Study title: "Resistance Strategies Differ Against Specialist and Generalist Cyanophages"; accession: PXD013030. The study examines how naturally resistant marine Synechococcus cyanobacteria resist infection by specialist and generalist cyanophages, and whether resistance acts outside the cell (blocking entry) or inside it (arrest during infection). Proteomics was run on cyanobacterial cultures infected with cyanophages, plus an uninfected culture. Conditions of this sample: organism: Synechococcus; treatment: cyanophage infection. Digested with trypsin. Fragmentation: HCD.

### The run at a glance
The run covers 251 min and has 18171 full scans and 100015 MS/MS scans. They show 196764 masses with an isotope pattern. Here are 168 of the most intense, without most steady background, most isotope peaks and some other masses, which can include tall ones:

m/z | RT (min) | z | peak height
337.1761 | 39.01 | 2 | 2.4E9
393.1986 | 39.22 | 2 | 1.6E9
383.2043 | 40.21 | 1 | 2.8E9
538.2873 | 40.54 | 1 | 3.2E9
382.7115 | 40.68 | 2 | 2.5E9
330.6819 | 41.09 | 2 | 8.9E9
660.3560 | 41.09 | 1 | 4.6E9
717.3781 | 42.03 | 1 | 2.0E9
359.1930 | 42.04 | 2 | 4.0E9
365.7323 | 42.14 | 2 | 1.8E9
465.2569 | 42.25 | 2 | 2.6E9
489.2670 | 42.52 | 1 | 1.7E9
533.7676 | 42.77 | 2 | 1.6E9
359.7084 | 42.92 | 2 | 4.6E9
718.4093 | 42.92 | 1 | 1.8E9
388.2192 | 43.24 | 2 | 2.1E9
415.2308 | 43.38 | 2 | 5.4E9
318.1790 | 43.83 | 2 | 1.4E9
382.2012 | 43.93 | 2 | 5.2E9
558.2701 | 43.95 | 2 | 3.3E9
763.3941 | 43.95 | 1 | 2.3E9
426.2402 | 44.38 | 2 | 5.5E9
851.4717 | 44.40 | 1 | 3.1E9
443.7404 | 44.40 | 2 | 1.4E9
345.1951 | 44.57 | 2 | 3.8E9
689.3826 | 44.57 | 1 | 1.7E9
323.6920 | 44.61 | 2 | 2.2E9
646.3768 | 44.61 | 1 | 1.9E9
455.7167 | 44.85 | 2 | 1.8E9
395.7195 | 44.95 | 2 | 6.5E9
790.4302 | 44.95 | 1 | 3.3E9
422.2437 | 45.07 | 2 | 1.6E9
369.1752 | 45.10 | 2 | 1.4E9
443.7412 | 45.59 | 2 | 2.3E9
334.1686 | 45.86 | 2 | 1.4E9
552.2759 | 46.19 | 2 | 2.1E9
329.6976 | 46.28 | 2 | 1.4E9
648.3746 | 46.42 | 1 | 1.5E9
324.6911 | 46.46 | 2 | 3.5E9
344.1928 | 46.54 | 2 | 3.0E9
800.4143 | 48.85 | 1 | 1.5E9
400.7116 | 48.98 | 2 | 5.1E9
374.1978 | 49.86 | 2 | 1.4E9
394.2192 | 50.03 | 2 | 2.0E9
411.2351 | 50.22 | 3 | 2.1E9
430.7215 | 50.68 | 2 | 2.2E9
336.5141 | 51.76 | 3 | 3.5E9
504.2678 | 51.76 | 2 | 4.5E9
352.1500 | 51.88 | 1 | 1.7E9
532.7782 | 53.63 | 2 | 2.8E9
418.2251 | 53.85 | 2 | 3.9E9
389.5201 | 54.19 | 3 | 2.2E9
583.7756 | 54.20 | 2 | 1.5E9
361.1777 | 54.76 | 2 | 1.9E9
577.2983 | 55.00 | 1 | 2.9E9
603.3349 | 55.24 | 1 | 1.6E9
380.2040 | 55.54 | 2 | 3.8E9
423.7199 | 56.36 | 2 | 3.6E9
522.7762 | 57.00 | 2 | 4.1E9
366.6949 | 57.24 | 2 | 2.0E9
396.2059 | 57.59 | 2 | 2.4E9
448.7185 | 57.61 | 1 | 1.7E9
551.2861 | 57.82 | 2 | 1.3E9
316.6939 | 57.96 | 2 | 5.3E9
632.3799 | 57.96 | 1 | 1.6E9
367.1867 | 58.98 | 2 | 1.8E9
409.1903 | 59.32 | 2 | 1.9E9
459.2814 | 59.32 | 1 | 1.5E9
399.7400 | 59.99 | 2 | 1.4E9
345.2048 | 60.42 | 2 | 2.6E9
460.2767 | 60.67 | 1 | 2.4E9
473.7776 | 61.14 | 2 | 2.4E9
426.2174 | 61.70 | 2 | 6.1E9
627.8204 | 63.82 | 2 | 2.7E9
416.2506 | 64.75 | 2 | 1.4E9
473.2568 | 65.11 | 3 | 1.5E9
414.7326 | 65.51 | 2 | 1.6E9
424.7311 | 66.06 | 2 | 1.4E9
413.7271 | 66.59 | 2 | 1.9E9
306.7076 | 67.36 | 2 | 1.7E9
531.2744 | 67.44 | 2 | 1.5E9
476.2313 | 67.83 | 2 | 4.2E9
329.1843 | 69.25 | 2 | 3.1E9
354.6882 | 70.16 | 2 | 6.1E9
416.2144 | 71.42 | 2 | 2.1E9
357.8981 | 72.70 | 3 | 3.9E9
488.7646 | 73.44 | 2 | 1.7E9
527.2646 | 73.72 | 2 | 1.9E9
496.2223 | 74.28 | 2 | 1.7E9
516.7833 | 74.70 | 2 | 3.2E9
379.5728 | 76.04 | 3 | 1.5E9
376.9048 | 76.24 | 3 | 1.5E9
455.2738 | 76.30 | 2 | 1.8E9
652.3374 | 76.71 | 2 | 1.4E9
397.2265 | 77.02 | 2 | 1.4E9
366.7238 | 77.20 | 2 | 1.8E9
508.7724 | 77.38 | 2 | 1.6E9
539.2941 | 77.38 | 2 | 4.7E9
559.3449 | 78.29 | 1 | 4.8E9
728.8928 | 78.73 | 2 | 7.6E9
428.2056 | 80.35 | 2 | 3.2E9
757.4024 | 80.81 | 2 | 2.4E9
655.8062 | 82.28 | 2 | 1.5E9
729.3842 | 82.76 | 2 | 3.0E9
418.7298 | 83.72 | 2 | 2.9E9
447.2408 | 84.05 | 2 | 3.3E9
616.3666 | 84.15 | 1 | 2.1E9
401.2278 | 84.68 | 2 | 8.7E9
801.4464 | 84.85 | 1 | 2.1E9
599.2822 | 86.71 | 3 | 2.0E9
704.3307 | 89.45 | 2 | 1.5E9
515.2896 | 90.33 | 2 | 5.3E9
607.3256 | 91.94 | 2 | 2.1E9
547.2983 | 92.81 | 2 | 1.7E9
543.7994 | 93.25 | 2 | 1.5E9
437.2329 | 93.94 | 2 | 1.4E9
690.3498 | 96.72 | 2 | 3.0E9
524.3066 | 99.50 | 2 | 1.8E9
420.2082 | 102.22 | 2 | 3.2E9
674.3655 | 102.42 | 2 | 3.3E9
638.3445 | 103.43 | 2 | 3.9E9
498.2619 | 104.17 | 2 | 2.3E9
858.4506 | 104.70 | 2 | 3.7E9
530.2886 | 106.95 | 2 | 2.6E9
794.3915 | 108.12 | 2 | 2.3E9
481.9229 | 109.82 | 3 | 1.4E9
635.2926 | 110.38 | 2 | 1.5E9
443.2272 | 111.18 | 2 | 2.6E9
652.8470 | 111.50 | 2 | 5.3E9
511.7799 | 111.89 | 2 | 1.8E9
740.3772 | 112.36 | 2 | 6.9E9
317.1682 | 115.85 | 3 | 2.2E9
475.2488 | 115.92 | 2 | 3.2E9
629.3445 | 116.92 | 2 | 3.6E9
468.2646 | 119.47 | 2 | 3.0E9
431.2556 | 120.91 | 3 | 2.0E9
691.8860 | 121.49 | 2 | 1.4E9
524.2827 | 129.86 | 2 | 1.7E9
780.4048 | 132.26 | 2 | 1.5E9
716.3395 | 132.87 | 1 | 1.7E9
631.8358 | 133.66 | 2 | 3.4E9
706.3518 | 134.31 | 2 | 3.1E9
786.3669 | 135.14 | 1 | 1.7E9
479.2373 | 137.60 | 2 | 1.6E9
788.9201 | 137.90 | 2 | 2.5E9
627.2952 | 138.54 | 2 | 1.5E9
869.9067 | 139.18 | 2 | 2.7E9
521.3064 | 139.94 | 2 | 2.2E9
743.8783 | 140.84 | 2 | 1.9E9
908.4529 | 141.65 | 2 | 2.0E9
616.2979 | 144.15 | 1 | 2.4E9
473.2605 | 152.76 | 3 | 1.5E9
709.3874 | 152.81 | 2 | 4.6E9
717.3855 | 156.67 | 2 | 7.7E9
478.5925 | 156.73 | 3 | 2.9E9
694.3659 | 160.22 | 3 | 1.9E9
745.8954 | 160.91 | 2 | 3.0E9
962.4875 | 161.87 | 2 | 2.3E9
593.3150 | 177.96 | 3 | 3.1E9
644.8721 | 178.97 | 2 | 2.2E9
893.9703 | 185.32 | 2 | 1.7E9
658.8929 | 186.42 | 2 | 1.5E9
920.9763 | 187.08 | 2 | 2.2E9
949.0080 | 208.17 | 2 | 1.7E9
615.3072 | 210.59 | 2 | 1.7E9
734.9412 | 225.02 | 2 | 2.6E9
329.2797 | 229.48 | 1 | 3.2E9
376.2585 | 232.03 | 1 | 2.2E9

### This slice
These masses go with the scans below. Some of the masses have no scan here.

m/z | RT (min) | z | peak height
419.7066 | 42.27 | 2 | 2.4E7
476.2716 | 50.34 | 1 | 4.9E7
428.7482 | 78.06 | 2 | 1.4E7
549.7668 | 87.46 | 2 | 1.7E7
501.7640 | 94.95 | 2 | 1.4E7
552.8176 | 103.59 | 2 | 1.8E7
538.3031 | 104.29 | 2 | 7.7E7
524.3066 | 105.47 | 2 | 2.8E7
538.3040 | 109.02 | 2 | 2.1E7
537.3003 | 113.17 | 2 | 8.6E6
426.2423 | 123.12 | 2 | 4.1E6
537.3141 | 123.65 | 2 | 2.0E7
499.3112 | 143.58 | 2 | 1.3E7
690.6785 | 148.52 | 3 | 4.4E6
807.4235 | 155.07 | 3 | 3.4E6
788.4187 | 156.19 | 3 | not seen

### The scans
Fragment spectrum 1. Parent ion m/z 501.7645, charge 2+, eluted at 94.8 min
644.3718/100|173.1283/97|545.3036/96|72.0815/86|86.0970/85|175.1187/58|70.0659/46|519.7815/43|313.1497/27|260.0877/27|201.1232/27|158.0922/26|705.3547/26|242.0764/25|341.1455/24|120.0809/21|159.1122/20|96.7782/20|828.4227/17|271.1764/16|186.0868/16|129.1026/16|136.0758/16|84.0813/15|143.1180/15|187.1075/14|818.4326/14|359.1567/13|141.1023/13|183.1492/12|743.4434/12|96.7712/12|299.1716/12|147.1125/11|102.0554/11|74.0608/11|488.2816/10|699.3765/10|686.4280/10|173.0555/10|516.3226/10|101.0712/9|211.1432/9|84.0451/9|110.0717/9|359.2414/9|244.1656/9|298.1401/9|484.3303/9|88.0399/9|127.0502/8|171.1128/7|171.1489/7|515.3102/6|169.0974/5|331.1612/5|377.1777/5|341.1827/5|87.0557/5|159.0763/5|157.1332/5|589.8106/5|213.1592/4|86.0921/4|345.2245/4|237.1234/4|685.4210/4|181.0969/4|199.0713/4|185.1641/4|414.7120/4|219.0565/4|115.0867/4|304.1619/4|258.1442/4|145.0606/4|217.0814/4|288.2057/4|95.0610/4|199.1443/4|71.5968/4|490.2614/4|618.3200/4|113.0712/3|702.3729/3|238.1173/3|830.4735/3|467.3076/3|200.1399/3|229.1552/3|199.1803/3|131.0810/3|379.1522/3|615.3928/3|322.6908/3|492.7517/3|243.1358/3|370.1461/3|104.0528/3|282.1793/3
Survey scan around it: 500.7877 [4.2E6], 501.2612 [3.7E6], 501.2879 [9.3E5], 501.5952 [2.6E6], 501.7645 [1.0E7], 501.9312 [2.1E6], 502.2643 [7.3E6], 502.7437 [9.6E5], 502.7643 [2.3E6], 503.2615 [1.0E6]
Interpretation: GDSVVGEALR (99%)
Fragment annotation: immonium V = 72.08 | immonium E-H2O = 84.05 | immonium L/I = 86.10 | immonium D = 88.04 | immonium E = 102.06 | a2 = 145.06 | y1-NH3 = 158.09 | internal SV-CO = 159.11 | internal SV-H2O = 169.10 | internal VV-CO = 171.15 | b2 = 173.06 | y1 = 175.12 | internal SV = 187.11 | internal VV = 199.14 | b3-H2O = 242.08 | b3 = 260.09 | y2-NH3 = 271.18 | y2 = 288.21 | y6^2 = 322.69 | a4 = 331.16 | b4-H2O = 341.15 | b4 = 359.16 | y3 = 359.24 | y4 = 488.28 | y5 = 545.30 | y6 = 644.37 | y7 = 743.44 | y8 = 830.47

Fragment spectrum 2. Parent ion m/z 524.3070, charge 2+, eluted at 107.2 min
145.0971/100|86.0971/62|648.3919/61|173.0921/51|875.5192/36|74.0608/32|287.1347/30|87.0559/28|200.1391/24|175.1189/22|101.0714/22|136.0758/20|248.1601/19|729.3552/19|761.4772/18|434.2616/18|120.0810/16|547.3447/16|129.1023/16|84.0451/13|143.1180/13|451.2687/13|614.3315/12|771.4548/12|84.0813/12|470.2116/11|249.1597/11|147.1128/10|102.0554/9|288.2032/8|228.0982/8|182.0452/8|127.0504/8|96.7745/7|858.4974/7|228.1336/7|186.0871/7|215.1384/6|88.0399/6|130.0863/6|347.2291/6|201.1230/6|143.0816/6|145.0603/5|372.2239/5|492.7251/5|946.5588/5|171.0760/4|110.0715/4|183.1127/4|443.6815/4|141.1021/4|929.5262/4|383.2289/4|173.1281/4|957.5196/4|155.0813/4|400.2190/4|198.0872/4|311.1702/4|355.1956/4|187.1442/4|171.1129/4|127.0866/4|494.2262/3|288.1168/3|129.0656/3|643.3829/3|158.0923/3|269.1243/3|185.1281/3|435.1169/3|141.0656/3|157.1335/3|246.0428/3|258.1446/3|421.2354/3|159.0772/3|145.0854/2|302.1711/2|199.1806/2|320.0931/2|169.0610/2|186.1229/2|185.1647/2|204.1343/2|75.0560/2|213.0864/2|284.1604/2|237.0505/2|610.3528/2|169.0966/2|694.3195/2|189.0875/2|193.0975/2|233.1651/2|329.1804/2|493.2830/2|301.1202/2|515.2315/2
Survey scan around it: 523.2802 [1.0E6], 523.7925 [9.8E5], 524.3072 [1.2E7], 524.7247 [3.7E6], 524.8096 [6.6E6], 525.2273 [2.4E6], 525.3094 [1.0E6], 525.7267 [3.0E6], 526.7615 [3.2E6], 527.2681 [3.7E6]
Interpretation: TANITLSVTK (99%)
Fragment annotation: a1 = 74.06 | immonium K-NH3 = 84.08 | immonium L/I = 86.10 | immonium N = 87.06 | y1-H2O = 129.10 | y1-NH3 = 130.09 | a2 = 145.10 | y1 = 147.11 | b2-H2O = 155.08 | internal AN-CO = 158.09 | b2 = 173.09 | internal LS-CO = 173.13 | internal LS-H2O = 183.11 | internal AN = 186.09 | internal IT-CO = 187.14 | internal NI-CO = 200.14 | internal LS = 201.12 | internal IT = 215.14 | internal NI = 228.13 | y2 = 248.16 | b3-H2O = 269.12 | internal TLS-H2O = 284.16 | b3 = 287.13 | internal TLS = 302.17 | internal NIT-H2O = 311.17 | internal NIT = 329.18 | y3 = 347.23 | a4 = 372.22 | b4 = 400.22 | y4 = 434.26 | y5 = 547.34 | y6 = 648.39 | y7 = 761.48 | y8-NH3 = 858.50 | y8 = 875.52 | y9-NH3 = 929.53 | y9 = 946.56

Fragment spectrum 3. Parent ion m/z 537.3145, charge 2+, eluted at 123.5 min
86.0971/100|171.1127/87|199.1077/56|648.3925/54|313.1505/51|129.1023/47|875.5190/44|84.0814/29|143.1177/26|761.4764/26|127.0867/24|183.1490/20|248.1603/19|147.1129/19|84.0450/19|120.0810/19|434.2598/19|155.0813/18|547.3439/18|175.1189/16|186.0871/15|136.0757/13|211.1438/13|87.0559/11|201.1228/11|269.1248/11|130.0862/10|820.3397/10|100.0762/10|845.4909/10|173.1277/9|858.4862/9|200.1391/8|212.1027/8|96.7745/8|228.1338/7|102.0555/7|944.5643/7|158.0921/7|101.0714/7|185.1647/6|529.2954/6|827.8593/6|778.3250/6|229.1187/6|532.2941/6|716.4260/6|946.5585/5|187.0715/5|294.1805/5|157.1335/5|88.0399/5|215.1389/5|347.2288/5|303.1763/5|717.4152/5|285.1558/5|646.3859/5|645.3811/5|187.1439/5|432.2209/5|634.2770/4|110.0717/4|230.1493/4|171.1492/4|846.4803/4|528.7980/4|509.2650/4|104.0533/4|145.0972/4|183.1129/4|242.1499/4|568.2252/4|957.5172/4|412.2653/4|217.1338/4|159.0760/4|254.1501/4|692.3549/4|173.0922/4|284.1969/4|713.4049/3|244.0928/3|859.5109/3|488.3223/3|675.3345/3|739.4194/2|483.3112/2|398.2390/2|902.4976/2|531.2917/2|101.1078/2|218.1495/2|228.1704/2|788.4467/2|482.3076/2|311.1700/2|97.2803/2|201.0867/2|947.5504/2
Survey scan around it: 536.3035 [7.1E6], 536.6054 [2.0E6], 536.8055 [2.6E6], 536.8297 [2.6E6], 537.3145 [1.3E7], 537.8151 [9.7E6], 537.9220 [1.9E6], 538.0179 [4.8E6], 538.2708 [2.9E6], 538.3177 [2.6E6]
Against scan 2, the neutral mass is about 26.01 Da heavier. Recurring here: scan 2's y2, y3, y4, y5, y6, y7, y8 and y9. Shifted by that mass: scan 2's b2 to 199.11, b3 to 313.15.
Interpretation: (+26.02)-TANITLSVTK (80%); none of these (20%)
Fragment annotation: immonium K-NH3 = 84.08 | immonium L/I = 86.10 | immonium N = 87.06 | a1 = 100.08 | immonium K = 101.11 | y1-H2O = 129.10 | y1-NH3 = 130.09 | y1 = 147.11 | internal AN-CO = 158.09 | a2 = 171.11 | internal LS-CO = 173.13 | internal LS-H2O = 183.11 | internal AN = 186.09 | internal IT-CO = 187.14 | b2 = 199.11 | internal NI-CO = 200.14 | internal LS = 201.12 | internal IT = 215.14 | internal NI = 228.13 | y2-H2O = 230.15 | y2 = 248.16 | a3 = 285.16 | b3 = 313.15 | y3 = 347.23 | y4 = 434.26 | precursor-NH3^2 = 528.80 | y5 = 547.34 | y6 = 648.39 | y7 = 761.48 | y8-NH3 = 858.49 | y8 = 875.52 | y9 = 946.56

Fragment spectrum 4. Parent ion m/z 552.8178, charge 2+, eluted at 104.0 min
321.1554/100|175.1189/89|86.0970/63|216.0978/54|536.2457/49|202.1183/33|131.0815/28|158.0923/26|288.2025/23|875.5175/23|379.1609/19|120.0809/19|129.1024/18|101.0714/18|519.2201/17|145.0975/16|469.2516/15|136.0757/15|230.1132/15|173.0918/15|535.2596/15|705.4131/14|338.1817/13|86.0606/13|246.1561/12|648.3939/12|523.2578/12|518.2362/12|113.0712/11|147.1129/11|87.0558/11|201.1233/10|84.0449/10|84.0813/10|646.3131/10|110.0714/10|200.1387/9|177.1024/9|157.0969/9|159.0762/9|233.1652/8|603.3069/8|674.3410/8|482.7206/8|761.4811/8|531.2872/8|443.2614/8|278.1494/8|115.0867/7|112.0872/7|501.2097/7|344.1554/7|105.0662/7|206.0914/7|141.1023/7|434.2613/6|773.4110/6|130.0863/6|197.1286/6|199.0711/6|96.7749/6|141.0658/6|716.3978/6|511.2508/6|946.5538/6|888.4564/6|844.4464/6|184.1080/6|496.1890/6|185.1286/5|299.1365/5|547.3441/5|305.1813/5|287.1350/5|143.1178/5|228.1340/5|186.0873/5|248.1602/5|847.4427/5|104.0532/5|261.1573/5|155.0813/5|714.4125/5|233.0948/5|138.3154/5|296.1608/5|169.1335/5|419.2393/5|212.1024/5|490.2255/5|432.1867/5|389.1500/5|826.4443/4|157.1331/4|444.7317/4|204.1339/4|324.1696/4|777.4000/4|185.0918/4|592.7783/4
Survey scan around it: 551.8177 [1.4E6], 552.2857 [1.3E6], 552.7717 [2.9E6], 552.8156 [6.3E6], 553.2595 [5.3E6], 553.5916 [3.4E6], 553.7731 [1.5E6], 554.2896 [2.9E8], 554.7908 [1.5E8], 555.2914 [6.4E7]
Compared with scan 2, this peptide measures about 57.02 Da heavier. Shared peaks include that scan's y1, y2, y4, y5, y6, y7, y8 and y9. Moved by the same mass: scan 2's b2 to 230.11, b3 to 344.16.
Interpretation: (+57.02)-TANITLSVTK (70%); none of these (30%)
Fragment annotation: immonium K-NH3 = 84.08 | immonium L/I = 86.10 | immonium N = 87.06 | y1-H2O = 129.10 | y1-NH3 = 130.09 | a1 = 131.08 | y1 = 147.11 | b1 = 159.08 | a2 = 202.12 | b2-H2O = 212.10 | b2 = 230.11 | y2 = 248.16 | b3 = 344.16 | y4 = 434.26 | y5 = 547.34 | y6 = 648.39 | y7 = 761.48 | y8 = 875.52 | y9 = 946.55

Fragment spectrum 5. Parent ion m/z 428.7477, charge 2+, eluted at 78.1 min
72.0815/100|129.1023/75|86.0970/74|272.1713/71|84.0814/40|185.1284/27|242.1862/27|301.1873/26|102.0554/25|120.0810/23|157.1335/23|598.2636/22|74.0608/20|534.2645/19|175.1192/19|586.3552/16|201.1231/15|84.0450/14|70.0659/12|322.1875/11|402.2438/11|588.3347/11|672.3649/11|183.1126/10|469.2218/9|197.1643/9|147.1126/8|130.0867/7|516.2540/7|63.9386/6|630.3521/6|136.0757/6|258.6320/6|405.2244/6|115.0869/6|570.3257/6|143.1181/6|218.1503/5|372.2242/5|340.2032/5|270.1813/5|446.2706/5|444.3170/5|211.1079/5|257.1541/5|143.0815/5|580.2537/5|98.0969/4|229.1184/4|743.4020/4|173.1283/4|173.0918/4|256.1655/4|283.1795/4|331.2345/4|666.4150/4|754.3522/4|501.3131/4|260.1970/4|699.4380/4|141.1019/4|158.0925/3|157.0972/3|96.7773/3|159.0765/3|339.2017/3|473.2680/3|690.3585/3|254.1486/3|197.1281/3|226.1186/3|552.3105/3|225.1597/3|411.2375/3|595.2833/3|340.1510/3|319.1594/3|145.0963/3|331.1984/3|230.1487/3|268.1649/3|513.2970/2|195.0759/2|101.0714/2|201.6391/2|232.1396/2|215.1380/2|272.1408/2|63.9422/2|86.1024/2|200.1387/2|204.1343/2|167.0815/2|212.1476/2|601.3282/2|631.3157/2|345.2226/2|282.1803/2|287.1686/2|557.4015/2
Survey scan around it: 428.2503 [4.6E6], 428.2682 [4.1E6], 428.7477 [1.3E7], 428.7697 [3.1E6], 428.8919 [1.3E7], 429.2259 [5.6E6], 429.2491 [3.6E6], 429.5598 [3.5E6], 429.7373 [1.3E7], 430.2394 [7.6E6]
Interpretation: LAATLDPR (98%)
Fragment annotation: immonium P = 70.07 | immonium T = 74.06 | immonium L/I = 86.10 | a2 = 157.13 | y1-NH3 = 158.09 | y1 = 175.12 | b2 = 185.13 | b3 = 256.17 | y2 = 272.17 | b4-H2O = 339.20 | y5 = 601.33 | y6 = 672.36 | y7 = 743.40
Another precursor seems to contribute: KTTVTGVEM(+15.99)FR [z=3] - b2 = 230.15 | y2 = 322.19 | b3 = 331.20 | y3 = 469.22 | b6 = 588.33 | y4 = 598.26 | y6 = 754.35

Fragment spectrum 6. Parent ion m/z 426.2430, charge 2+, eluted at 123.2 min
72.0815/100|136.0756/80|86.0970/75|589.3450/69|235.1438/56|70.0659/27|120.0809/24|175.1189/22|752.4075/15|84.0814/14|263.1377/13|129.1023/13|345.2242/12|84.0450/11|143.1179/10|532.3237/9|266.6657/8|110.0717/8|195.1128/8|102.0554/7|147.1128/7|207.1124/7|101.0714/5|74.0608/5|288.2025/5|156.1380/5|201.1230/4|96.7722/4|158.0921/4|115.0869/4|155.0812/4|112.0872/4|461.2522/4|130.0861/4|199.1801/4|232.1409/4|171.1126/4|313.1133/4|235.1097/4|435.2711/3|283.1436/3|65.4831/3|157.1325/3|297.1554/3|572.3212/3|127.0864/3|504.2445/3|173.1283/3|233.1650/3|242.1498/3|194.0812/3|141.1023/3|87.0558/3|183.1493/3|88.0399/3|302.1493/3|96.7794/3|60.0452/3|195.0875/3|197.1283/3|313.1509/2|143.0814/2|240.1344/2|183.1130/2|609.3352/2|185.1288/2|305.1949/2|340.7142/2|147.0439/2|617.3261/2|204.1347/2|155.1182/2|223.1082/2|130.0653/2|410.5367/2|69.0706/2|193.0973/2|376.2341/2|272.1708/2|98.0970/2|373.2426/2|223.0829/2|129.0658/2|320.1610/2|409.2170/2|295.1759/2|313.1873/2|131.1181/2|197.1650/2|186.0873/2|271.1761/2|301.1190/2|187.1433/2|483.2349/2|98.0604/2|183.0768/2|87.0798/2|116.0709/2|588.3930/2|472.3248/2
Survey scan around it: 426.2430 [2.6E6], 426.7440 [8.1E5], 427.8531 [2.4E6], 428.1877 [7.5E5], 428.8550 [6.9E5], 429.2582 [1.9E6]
Interpretation: VYGPFLR (99%)
Fragment annotation: immonium P = 70.07 | immonium V = 72.08 | immonium L/I = 86.10 | immonium R-NH3 = 112.09 | immonium F = 120.08 | internal GP-CO = 127.09 | immonium Y = 136.08 | internal GP = 155.08 | y1-NH3 = 158.09 | y1 = 175.12 | a2 = 235.14 | b2 = 263.14 | y4^2 = 266.67 | y2-NH3 = 271.18 | y2 = 288.20 | y5^2 = 295.18 | b3-H2O = 302.15 | b3 = 320.16 | y3 = 435.27 | y4 = 532.32 | y5-NH3 = 572.32 | y5 = 589.35 | y6 = 752.41

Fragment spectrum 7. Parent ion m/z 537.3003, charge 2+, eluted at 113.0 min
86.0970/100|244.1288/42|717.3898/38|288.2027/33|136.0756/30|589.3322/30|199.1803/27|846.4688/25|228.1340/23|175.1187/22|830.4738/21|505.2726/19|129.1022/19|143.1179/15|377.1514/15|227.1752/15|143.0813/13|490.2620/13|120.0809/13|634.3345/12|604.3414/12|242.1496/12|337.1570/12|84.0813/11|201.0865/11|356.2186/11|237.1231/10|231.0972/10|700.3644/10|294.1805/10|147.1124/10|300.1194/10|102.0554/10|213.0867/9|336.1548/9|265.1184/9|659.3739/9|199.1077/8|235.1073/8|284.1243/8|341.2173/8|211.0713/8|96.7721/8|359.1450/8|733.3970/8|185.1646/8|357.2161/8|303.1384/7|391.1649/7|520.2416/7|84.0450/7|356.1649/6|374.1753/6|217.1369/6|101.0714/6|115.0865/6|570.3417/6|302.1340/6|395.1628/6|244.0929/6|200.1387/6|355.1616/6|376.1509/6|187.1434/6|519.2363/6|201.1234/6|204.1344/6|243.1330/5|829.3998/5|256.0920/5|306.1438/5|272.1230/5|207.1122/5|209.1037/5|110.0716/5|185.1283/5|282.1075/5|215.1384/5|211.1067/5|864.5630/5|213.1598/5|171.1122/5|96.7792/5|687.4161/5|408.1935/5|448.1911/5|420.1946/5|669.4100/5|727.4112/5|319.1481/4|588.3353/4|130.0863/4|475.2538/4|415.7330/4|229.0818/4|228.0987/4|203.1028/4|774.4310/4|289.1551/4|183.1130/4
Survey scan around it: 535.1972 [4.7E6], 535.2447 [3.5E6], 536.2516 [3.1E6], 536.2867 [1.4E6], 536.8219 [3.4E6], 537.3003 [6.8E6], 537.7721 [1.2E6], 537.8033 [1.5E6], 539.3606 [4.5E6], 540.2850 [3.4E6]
Interpretation: SGVIQVSDLR (99%)
Fragment annotation: immonium Q-NH3 = 84.05 | immonium L/I = 86.10 | immonium Q = 101.07 | y1 = 175.12 | b3 = 244.13 | internal VSD-H2O = 284.12 | y2 = 288.20 | internal VSD = 302.13 | internal VIQ = 341.22 | b4 = 357.22 | y4 = 490.26 | y5 = 589.33 | y6-NH3 = 700.36 | y6 = 717.39 | y7 = 830.47

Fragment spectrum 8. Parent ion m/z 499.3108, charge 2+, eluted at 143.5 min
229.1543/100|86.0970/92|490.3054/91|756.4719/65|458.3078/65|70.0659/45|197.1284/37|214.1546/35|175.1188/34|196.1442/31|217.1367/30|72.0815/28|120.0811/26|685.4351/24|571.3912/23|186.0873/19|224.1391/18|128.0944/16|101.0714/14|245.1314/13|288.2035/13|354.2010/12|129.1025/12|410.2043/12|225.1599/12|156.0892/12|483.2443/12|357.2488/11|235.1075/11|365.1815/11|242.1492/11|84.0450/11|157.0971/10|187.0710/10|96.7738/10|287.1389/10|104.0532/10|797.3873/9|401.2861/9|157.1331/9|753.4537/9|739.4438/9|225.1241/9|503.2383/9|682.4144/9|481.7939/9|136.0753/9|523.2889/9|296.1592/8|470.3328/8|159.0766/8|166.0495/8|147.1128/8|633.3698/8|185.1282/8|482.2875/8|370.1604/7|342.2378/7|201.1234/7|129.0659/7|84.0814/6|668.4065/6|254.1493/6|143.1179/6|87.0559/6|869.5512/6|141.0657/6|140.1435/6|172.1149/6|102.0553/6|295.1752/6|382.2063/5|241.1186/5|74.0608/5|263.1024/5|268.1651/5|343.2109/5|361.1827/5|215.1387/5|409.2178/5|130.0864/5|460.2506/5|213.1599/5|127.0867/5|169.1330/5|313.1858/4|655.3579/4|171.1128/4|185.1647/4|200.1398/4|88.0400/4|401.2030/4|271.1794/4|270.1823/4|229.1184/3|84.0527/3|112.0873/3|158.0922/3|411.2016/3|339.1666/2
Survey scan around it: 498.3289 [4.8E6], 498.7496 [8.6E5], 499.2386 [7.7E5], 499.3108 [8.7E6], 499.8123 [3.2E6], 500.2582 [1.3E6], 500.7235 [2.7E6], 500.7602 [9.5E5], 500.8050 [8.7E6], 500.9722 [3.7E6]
Interpretation: QLANLGLLR (99%)
Fragment annotation: immonium Q-NH3 = 84.05 | immonium L/I = 86.10 | immonium N = 87.06 | a1 = 101.07 | immonium R-NH3 = 112.09 | internal LG-CO = 143.12 | internal LA-CO = 157.13 | y1-NH3 = 158.09 | internal LG = 171.11 | y1 = 175.12 | internal LA = 185.13 | internal AN = 186.09 | a2 = 214.15 | b2-H2O = 224.14 | b2-NH3 = 225.12 | b2 = 242.15 | y2-NH3 = 271.18 | y2 = 288.20 | b3-H2O = 295.18 | b3-NH3 = 296.16 | b3 = 313.19 | y3 = 401.29 | b4-H2O = 409.22 | b4-NH3 = 410.20 | y4 = 458.31 | precursor-H2O^2 = 490.31 | b5-NH3 = 523.29 | y5 = 571.39 | y6-NH3 = 668.41 | y6 = 685.44 | y7-NH3 = 739.44 | y7 = 756.47 | y8 = 869.55

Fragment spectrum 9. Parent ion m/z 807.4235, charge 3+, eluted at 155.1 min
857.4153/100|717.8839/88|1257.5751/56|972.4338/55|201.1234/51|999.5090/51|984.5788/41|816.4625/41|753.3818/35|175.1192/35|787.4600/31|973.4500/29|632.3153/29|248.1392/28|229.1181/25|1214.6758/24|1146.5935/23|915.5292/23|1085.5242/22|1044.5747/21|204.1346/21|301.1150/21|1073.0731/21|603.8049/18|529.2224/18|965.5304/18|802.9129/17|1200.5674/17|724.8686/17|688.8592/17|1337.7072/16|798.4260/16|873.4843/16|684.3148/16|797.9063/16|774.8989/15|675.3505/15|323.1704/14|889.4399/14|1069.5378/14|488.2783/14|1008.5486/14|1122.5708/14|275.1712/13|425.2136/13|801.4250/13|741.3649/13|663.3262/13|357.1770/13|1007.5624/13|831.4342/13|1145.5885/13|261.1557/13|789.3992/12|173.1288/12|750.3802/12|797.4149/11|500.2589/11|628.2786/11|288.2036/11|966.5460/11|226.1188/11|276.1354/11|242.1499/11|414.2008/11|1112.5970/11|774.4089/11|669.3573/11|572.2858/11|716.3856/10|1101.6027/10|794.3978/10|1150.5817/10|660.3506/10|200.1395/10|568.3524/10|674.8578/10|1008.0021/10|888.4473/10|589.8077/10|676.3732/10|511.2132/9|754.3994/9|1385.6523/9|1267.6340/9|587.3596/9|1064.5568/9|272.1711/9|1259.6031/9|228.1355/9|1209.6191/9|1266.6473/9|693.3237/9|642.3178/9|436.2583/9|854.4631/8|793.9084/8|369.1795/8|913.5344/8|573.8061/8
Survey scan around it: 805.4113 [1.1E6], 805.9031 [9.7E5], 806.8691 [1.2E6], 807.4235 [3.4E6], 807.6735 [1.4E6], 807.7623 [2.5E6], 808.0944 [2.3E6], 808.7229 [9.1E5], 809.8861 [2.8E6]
Interpretation: (+57.02)-AFSQHLLNTHGIEVGGGLGSLAGK (60%); none of these (40%)
Fragment annotation: y2 = 204.13 | internal GGL = 228.14 | internal LAG = 242.15 | a2 = 248.14 | y3 = 275.17 | b2 = 276.14 | b10^2 = 603.80 | b5 = 628.28 | b11^2 = 632.32 | y15^2 = 676.37 | b12^2 = 688.86 | y16-H2O^2 = 717.88 | b6 = 741.36 | b13^2 = 753.38 | y17-H2O^2 = 774.90 | b14-H2O^2 = 793.91 | b14-NH3^2 = 794.40 | precursor-H2O^3 = 801.43 | b14^2 = 802.91 | y10 = 816.46 | b15^2 = 831.43 | b7 = 854.46 | b17^2 = 888.45 | y11 = 915.53 | y20^2 = 965.53 | b20-H2O^2 = 1008.00 | y12 = 1044.57 | b21-H2O^2 = 1064.56 | b9 = 1069.54 | y22^2 = 1073.07 | y23^2 = 1146.59 | y14 = 1214.68

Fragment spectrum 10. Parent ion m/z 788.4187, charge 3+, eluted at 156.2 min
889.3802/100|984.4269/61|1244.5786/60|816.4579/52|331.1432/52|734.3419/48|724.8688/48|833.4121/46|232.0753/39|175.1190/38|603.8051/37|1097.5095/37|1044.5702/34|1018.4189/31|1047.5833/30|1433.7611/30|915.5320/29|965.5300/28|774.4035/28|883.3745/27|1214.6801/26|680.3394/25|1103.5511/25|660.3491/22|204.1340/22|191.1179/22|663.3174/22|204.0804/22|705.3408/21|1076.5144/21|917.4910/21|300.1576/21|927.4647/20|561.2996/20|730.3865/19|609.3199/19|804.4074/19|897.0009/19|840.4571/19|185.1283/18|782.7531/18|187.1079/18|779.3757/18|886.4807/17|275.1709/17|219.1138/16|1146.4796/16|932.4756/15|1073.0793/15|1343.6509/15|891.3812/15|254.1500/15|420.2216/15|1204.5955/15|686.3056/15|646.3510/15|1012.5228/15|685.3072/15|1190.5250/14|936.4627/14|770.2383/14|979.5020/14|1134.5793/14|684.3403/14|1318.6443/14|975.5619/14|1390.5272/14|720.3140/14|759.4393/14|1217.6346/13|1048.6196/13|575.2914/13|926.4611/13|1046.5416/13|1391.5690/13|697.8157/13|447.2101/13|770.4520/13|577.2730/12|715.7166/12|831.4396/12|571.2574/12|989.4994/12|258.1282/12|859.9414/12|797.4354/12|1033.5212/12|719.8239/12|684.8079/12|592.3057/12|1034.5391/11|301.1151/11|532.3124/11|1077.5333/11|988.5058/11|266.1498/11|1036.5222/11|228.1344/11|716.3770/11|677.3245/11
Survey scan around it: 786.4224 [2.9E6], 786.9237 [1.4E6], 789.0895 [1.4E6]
Interpretation: AFSQHLLNTHGIEVGGGLGSLAGK (99%)
Fragment annotation: y2-NH3 = 187.11 | a2 = 191.12 | y2 = 204.13 | b2 = 219.11 | internal GGL = 228.13 | y3 = 275.17 | internal GIE = 300.16 | y6 = 532.31 | b5 = 571.26 | b10^2 = 575.29 | b11^2 = 603.81 | b12^2 = 660.35 | b6 = 684.34 | y22^3 = 715.72 | b13^2 = 724.87 | y9 = 759.44 | b14^2 = 774.40 | precursor-NH3^3 = 782.75 | b7 = 797.44 | y10 = 816.46 | b16^2 = 831.44 | y18^2 = 840.46 | b17^2 = 859.94 | y19^2 = 897.00 | y11 = 915.53 | b19-NH3^2 = 936.46 | y20^2 = 965.53 | b20-H2O^2 = 979.50 | b20^2 = 988.51 | b9 = 1012.52 | b21-NH3^2 = 1036.52 | y12 = 1044.57 | y22^2 = 1073.08 | y14 = 1214.68

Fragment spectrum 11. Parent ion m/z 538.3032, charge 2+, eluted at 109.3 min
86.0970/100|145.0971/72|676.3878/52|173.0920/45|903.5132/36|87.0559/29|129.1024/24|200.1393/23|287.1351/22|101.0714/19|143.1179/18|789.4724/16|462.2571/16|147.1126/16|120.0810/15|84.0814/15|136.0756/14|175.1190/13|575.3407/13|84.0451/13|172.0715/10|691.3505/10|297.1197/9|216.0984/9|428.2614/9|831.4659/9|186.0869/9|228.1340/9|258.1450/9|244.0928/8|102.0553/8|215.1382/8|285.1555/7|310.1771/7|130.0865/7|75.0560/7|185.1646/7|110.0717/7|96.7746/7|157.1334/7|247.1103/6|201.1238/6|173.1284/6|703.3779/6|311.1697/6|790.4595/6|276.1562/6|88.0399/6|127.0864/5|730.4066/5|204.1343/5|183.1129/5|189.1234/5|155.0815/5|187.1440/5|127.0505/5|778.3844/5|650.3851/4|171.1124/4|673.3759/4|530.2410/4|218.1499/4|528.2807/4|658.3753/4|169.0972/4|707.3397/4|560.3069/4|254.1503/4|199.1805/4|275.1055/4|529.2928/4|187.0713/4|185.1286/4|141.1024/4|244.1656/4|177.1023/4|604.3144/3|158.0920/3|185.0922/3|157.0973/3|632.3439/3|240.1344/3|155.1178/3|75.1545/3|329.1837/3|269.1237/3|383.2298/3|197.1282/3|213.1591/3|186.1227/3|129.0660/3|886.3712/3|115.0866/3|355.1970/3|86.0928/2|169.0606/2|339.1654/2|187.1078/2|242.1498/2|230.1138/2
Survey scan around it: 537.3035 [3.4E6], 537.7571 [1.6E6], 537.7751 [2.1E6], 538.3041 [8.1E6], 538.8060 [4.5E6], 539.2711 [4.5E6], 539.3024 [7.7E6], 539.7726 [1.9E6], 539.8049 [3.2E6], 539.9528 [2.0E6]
Against scan 2, this peptide measures about 27.99 Da heavier. Recurring here: that scan's b2, b3 and y1. Shifted by that mass: scan 2's y2 to 276.16, y4 to 462.26, y5 to 575.34, y6 to 676.39, y7 to 789.47.
Interpretation: TANITLSVT(+27.99)K (90%)
Fragment annotation: immonium K-NH3 = 84.08 | immonium L/I = 86.10 | immonium N = 87.06 | y1-H2O = 129.10 | y1-NH3 = 130.09 | a2 = 145.10 | y1 = 147.11 | b2-H2O = 155.08 | internal AN-CO = 158.09 | internal SV-H2O = 169.10 | b2 = 173.09 | internal LS-CO = 173.13 | internal LS-H2O = 183.11 | internal AN = 186.09 | internal SV = 187.11 | internal IT-CO = 187.14 | internal IT-H2O = 197.13 | internal NI-CO = 200.14 | internal LS = 201.12 | internal IT = 215.14 | internal NI = 228.13 | y2-H2O = 258.15 | b3-H2O = 269.12 | y2 = 276.16 | b3 = 287.14 | internal NIT-H2O = 311.17 | internal NIT = 329.18 | y4 = 462.26 | precursor-H2O^2 = 529.29 | y5 = 575.34 | y6-H2O = 658.38 | y6 = 676.39 | y7 = 789.47 | y8 = 903.51

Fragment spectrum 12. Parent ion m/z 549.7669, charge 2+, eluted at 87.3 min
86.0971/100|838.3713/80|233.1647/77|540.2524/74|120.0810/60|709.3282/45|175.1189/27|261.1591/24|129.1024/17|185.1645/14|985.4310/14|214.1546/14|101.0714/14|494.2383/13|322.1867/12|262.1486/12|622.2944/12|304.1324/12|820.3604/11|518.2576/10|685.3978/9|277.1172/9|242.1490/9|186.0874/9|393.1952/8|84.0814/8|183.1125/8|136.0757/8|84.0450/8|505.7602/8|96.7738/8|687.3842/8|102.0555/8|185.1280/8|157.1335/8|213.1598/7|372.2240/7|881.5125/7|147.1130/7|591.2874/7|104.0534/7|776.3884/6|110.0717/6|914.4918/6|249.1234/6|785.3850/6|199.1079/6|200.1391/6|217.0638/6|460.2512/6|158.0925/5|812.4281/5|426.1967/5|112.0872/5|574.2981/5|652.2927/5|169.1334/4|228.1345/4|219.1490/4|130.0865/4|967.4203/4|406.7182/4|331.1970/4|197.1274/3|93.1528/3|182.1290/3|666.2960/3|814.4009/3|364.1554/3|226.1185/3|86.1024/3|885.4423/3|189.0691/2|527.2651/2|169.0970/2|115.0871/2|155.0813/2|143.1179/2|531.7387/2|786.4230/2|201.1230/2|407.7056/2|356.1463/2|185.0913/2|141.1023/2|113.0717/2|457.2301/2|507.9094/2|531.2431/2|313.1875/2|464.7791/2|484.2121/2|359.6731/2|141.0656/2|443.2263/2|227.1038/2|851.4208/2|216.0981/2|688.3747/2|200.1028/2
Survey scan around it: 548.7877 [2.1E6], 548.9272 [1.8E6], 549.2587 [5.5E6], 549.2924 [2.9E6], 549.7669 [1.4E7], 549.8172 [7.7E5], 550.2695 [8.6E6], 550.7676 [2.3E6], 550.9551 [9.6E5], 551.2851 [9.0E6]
Interpretation: LFESQTSMR (99%)
Fragment annotation: immonium E-H2O = 84.05 | immonium L/I = 86.10 | immonium Q = 101.07 | immonium E = 102.06 | immonium M = 104.05 | immonium R-NH3 = 112.09 | immonium F = 120.08 | y1-NH3 = 158.09 | y1 = 175.12 | internal SQ = 216.10 | a2 = 233.16 | internal FE-CO = 249.12 | b2 = 261.16 | internal FE = 277.12 | y3 = 393.20 | y4 = 494.24 | y5 = 622.29 | y6 = 709.33 | y7-H2O = 820.36 | y7 = 838.37 | y8-H2O = 967.42 | y8 = 985.43

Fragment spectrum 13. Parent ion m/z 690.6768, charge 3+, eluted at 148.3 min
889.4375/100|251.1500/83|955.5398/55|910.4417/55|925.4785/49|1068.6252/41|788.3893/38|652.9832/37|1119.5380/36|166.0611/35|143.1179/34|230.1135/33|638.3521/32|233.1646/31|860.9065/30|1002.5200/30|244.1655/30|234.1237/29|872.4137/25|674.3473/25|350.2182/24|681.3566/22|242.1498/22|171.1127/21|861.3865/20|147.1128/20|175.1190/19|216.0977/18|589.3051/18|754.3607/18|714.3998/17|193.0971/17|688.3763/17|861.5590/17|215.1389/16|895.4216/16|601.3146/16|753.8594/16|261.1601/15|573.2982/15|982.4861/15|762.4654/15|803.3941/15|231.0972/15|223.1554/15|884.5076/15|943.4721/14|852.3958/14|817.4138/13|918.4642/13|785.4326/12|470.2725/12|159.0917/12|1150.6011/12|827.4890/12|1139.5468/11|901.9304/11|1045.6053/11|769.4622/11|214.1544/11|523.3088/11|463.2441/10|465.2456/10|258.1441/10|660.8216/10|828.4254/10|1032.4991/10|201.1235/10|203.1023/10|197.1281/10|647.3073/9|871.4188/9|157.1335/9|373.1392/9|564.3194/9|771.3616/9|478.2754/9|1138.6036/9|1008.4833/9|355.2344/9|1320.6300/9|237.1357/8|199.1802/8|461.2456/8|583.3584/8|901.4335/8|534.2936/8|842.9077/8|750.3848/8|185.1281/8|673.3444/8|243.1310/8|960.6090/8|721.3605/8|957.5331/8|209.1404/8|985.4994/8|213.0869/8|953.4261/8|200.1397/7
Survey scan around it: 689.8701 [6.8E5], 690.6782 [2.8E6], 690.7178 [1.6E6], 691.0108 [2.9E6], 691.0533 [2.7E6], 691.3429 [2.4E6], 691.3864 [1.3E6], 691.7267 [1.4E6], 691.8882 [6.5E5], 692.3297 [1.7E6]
Interpretation: IHVDVWSGNHPFFTGTQK (99%)
Fragment annotation: y1 = 147.11 | immonium W = 159.09 | a2 = 223.16 | b2 = 251.15 | y2-NH3 = 258.14 | b3 = 350.22 | y8^2 = 463.24 | b4 = 465.25 | y5 = 534.29 | b5 = 564.32 | y17^3 = 652.98 | y12^2 = 660.82 | y6 = 681.36 | y13^2 = 753.86 | y13^2 isotope = 754.36 | y14^2 = 803.39 | y7 = 828.43 | y15-NH3^2 = 852.40 | y15^2 = 860.91 | y16-H2O^2 = 901.43 | y16-NH3^2 = 901.93 | y16^2 = 910.44 | y8 = 925.48 | b9 = 1008.48 | y12 = 1320.63

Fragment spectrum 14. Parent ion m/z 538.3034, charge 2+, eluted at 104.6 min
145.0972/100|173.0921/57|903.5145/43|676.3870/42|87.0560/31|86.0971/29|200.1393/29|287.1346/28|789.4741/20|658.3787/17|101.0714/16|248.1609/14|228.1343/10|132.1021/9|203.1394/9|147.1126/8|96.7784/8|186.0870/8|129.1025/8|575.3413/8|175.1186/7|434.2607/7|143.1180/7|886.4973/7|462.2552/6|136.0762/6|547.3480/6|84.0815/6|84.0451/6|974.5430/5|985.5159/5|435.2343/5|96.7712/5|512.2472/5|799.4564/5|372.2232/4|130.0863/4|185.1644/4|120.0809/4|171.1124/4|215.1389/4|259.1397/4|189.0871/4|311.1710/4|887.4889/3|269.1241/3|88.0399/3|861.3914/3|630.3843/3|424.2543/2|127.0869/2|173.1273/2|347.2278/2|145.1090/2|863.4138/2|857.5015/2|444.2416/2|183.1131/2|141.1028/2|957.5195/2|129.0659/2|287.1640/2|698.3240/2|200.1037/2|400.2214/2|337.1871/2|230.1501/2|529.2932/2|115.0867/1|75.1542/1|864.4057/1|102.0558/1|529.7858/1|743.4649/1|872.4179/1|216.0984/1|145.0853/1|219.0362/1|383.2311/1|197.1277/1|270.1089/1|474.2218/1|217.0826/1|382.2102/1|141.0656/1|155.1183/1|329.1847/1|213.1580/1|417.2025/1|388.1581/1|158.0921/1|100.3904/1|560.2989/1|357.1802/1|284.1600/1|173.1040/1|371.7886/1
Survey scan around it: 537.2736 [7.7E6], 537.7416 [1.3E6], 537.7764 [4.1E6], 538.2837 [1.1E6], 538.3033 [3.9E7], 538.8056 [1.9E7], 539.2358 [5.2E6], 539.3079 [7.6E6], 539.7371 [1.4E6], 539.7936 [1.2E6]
The same precursor as scan 11, but 5 min earlier. A modification may sit on another residue here, which would move the fragments between the two sites. The peaks in common include scan 11's b2, b3, y1, y4, y5, y6, y7 and y8.
Interpretation: TANITLS(+27.99)VTK (80%); TANIT(+27.99)LSVTK (10%)
Positional isomers that this scan does not fully resolve.
Fragment annotation (best match): immonium K-NH3 = 84.08 | immonium L/I = 86.10 | immonium N = 87.06 | y1-H2O = 129.10 | y1-NH3 = 130.09 | a2 = 145.10 | y1 = 147.11 | internal AN-CO = 158.09 | b2 = 173.09 | internal AN = 186.09 | internal IT-H2O = 197.13 | internal NI-CO = 200.14 | internal IT = 215.14 | internal NI = 228.13 | y2-H2O = 230.15 | y2 = 248.16 | a3 = 259.14 | b3-H2O = 269.12 | b3-NH3 = 270.11 | b3 = 287.13 | internal NIT-H2O = 311.17 | internal NIT = 329.18 | y3 = 347.23 | a4 = 372.22 | b4-H2O = 382.21 | b4 = 400.22 | y4-H2O = 444.24 | y4 = 462.26 | precursor-H2O^2 = 529.29 | precursor-NH3^2 = 529.79 | y5 = 575.34 | y6-H2O = 658.38 | y6 = 676.39 | y7 = 789.47 | y8 = 903.51 | y9-NH3 = 957.52 | y9 = 974.54

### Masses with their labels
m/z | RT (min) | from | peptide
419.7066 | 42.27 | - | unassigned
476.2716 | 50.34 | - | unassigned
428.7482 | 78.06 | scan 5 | LAATLDPR
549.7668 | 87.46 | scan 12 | LFESQTSMR
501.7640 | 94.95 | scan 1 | GDSVVGEALR
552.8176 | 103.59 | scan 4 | (+57.02)-TANITLSVTK (uncertain)
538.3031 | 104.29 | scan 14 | TANITLS(+27.99)VTK (site uncertain)
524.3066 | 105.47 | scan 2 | TANITLSVTK
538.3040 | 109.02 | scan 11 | TANITLSVT(+27.99)K
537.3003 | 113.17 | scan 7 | SGVIQVSDLR
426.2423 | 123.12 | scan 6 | VYGPFLR
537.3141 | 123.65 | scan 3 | (+26.02)-TANITLSVTK (uncertain)
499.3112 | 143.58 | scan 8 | QLANLGLLR
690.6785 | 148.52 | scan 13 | IHVDVWSGNHPFFTGTQK
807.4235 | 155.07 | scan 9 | (+57.02)-AFSQHLLNTHGIEVGGGLGSLAGK (uncertain)
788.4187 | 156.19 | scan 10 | AFSQHLLNTHGIEVGGGLGSLAGK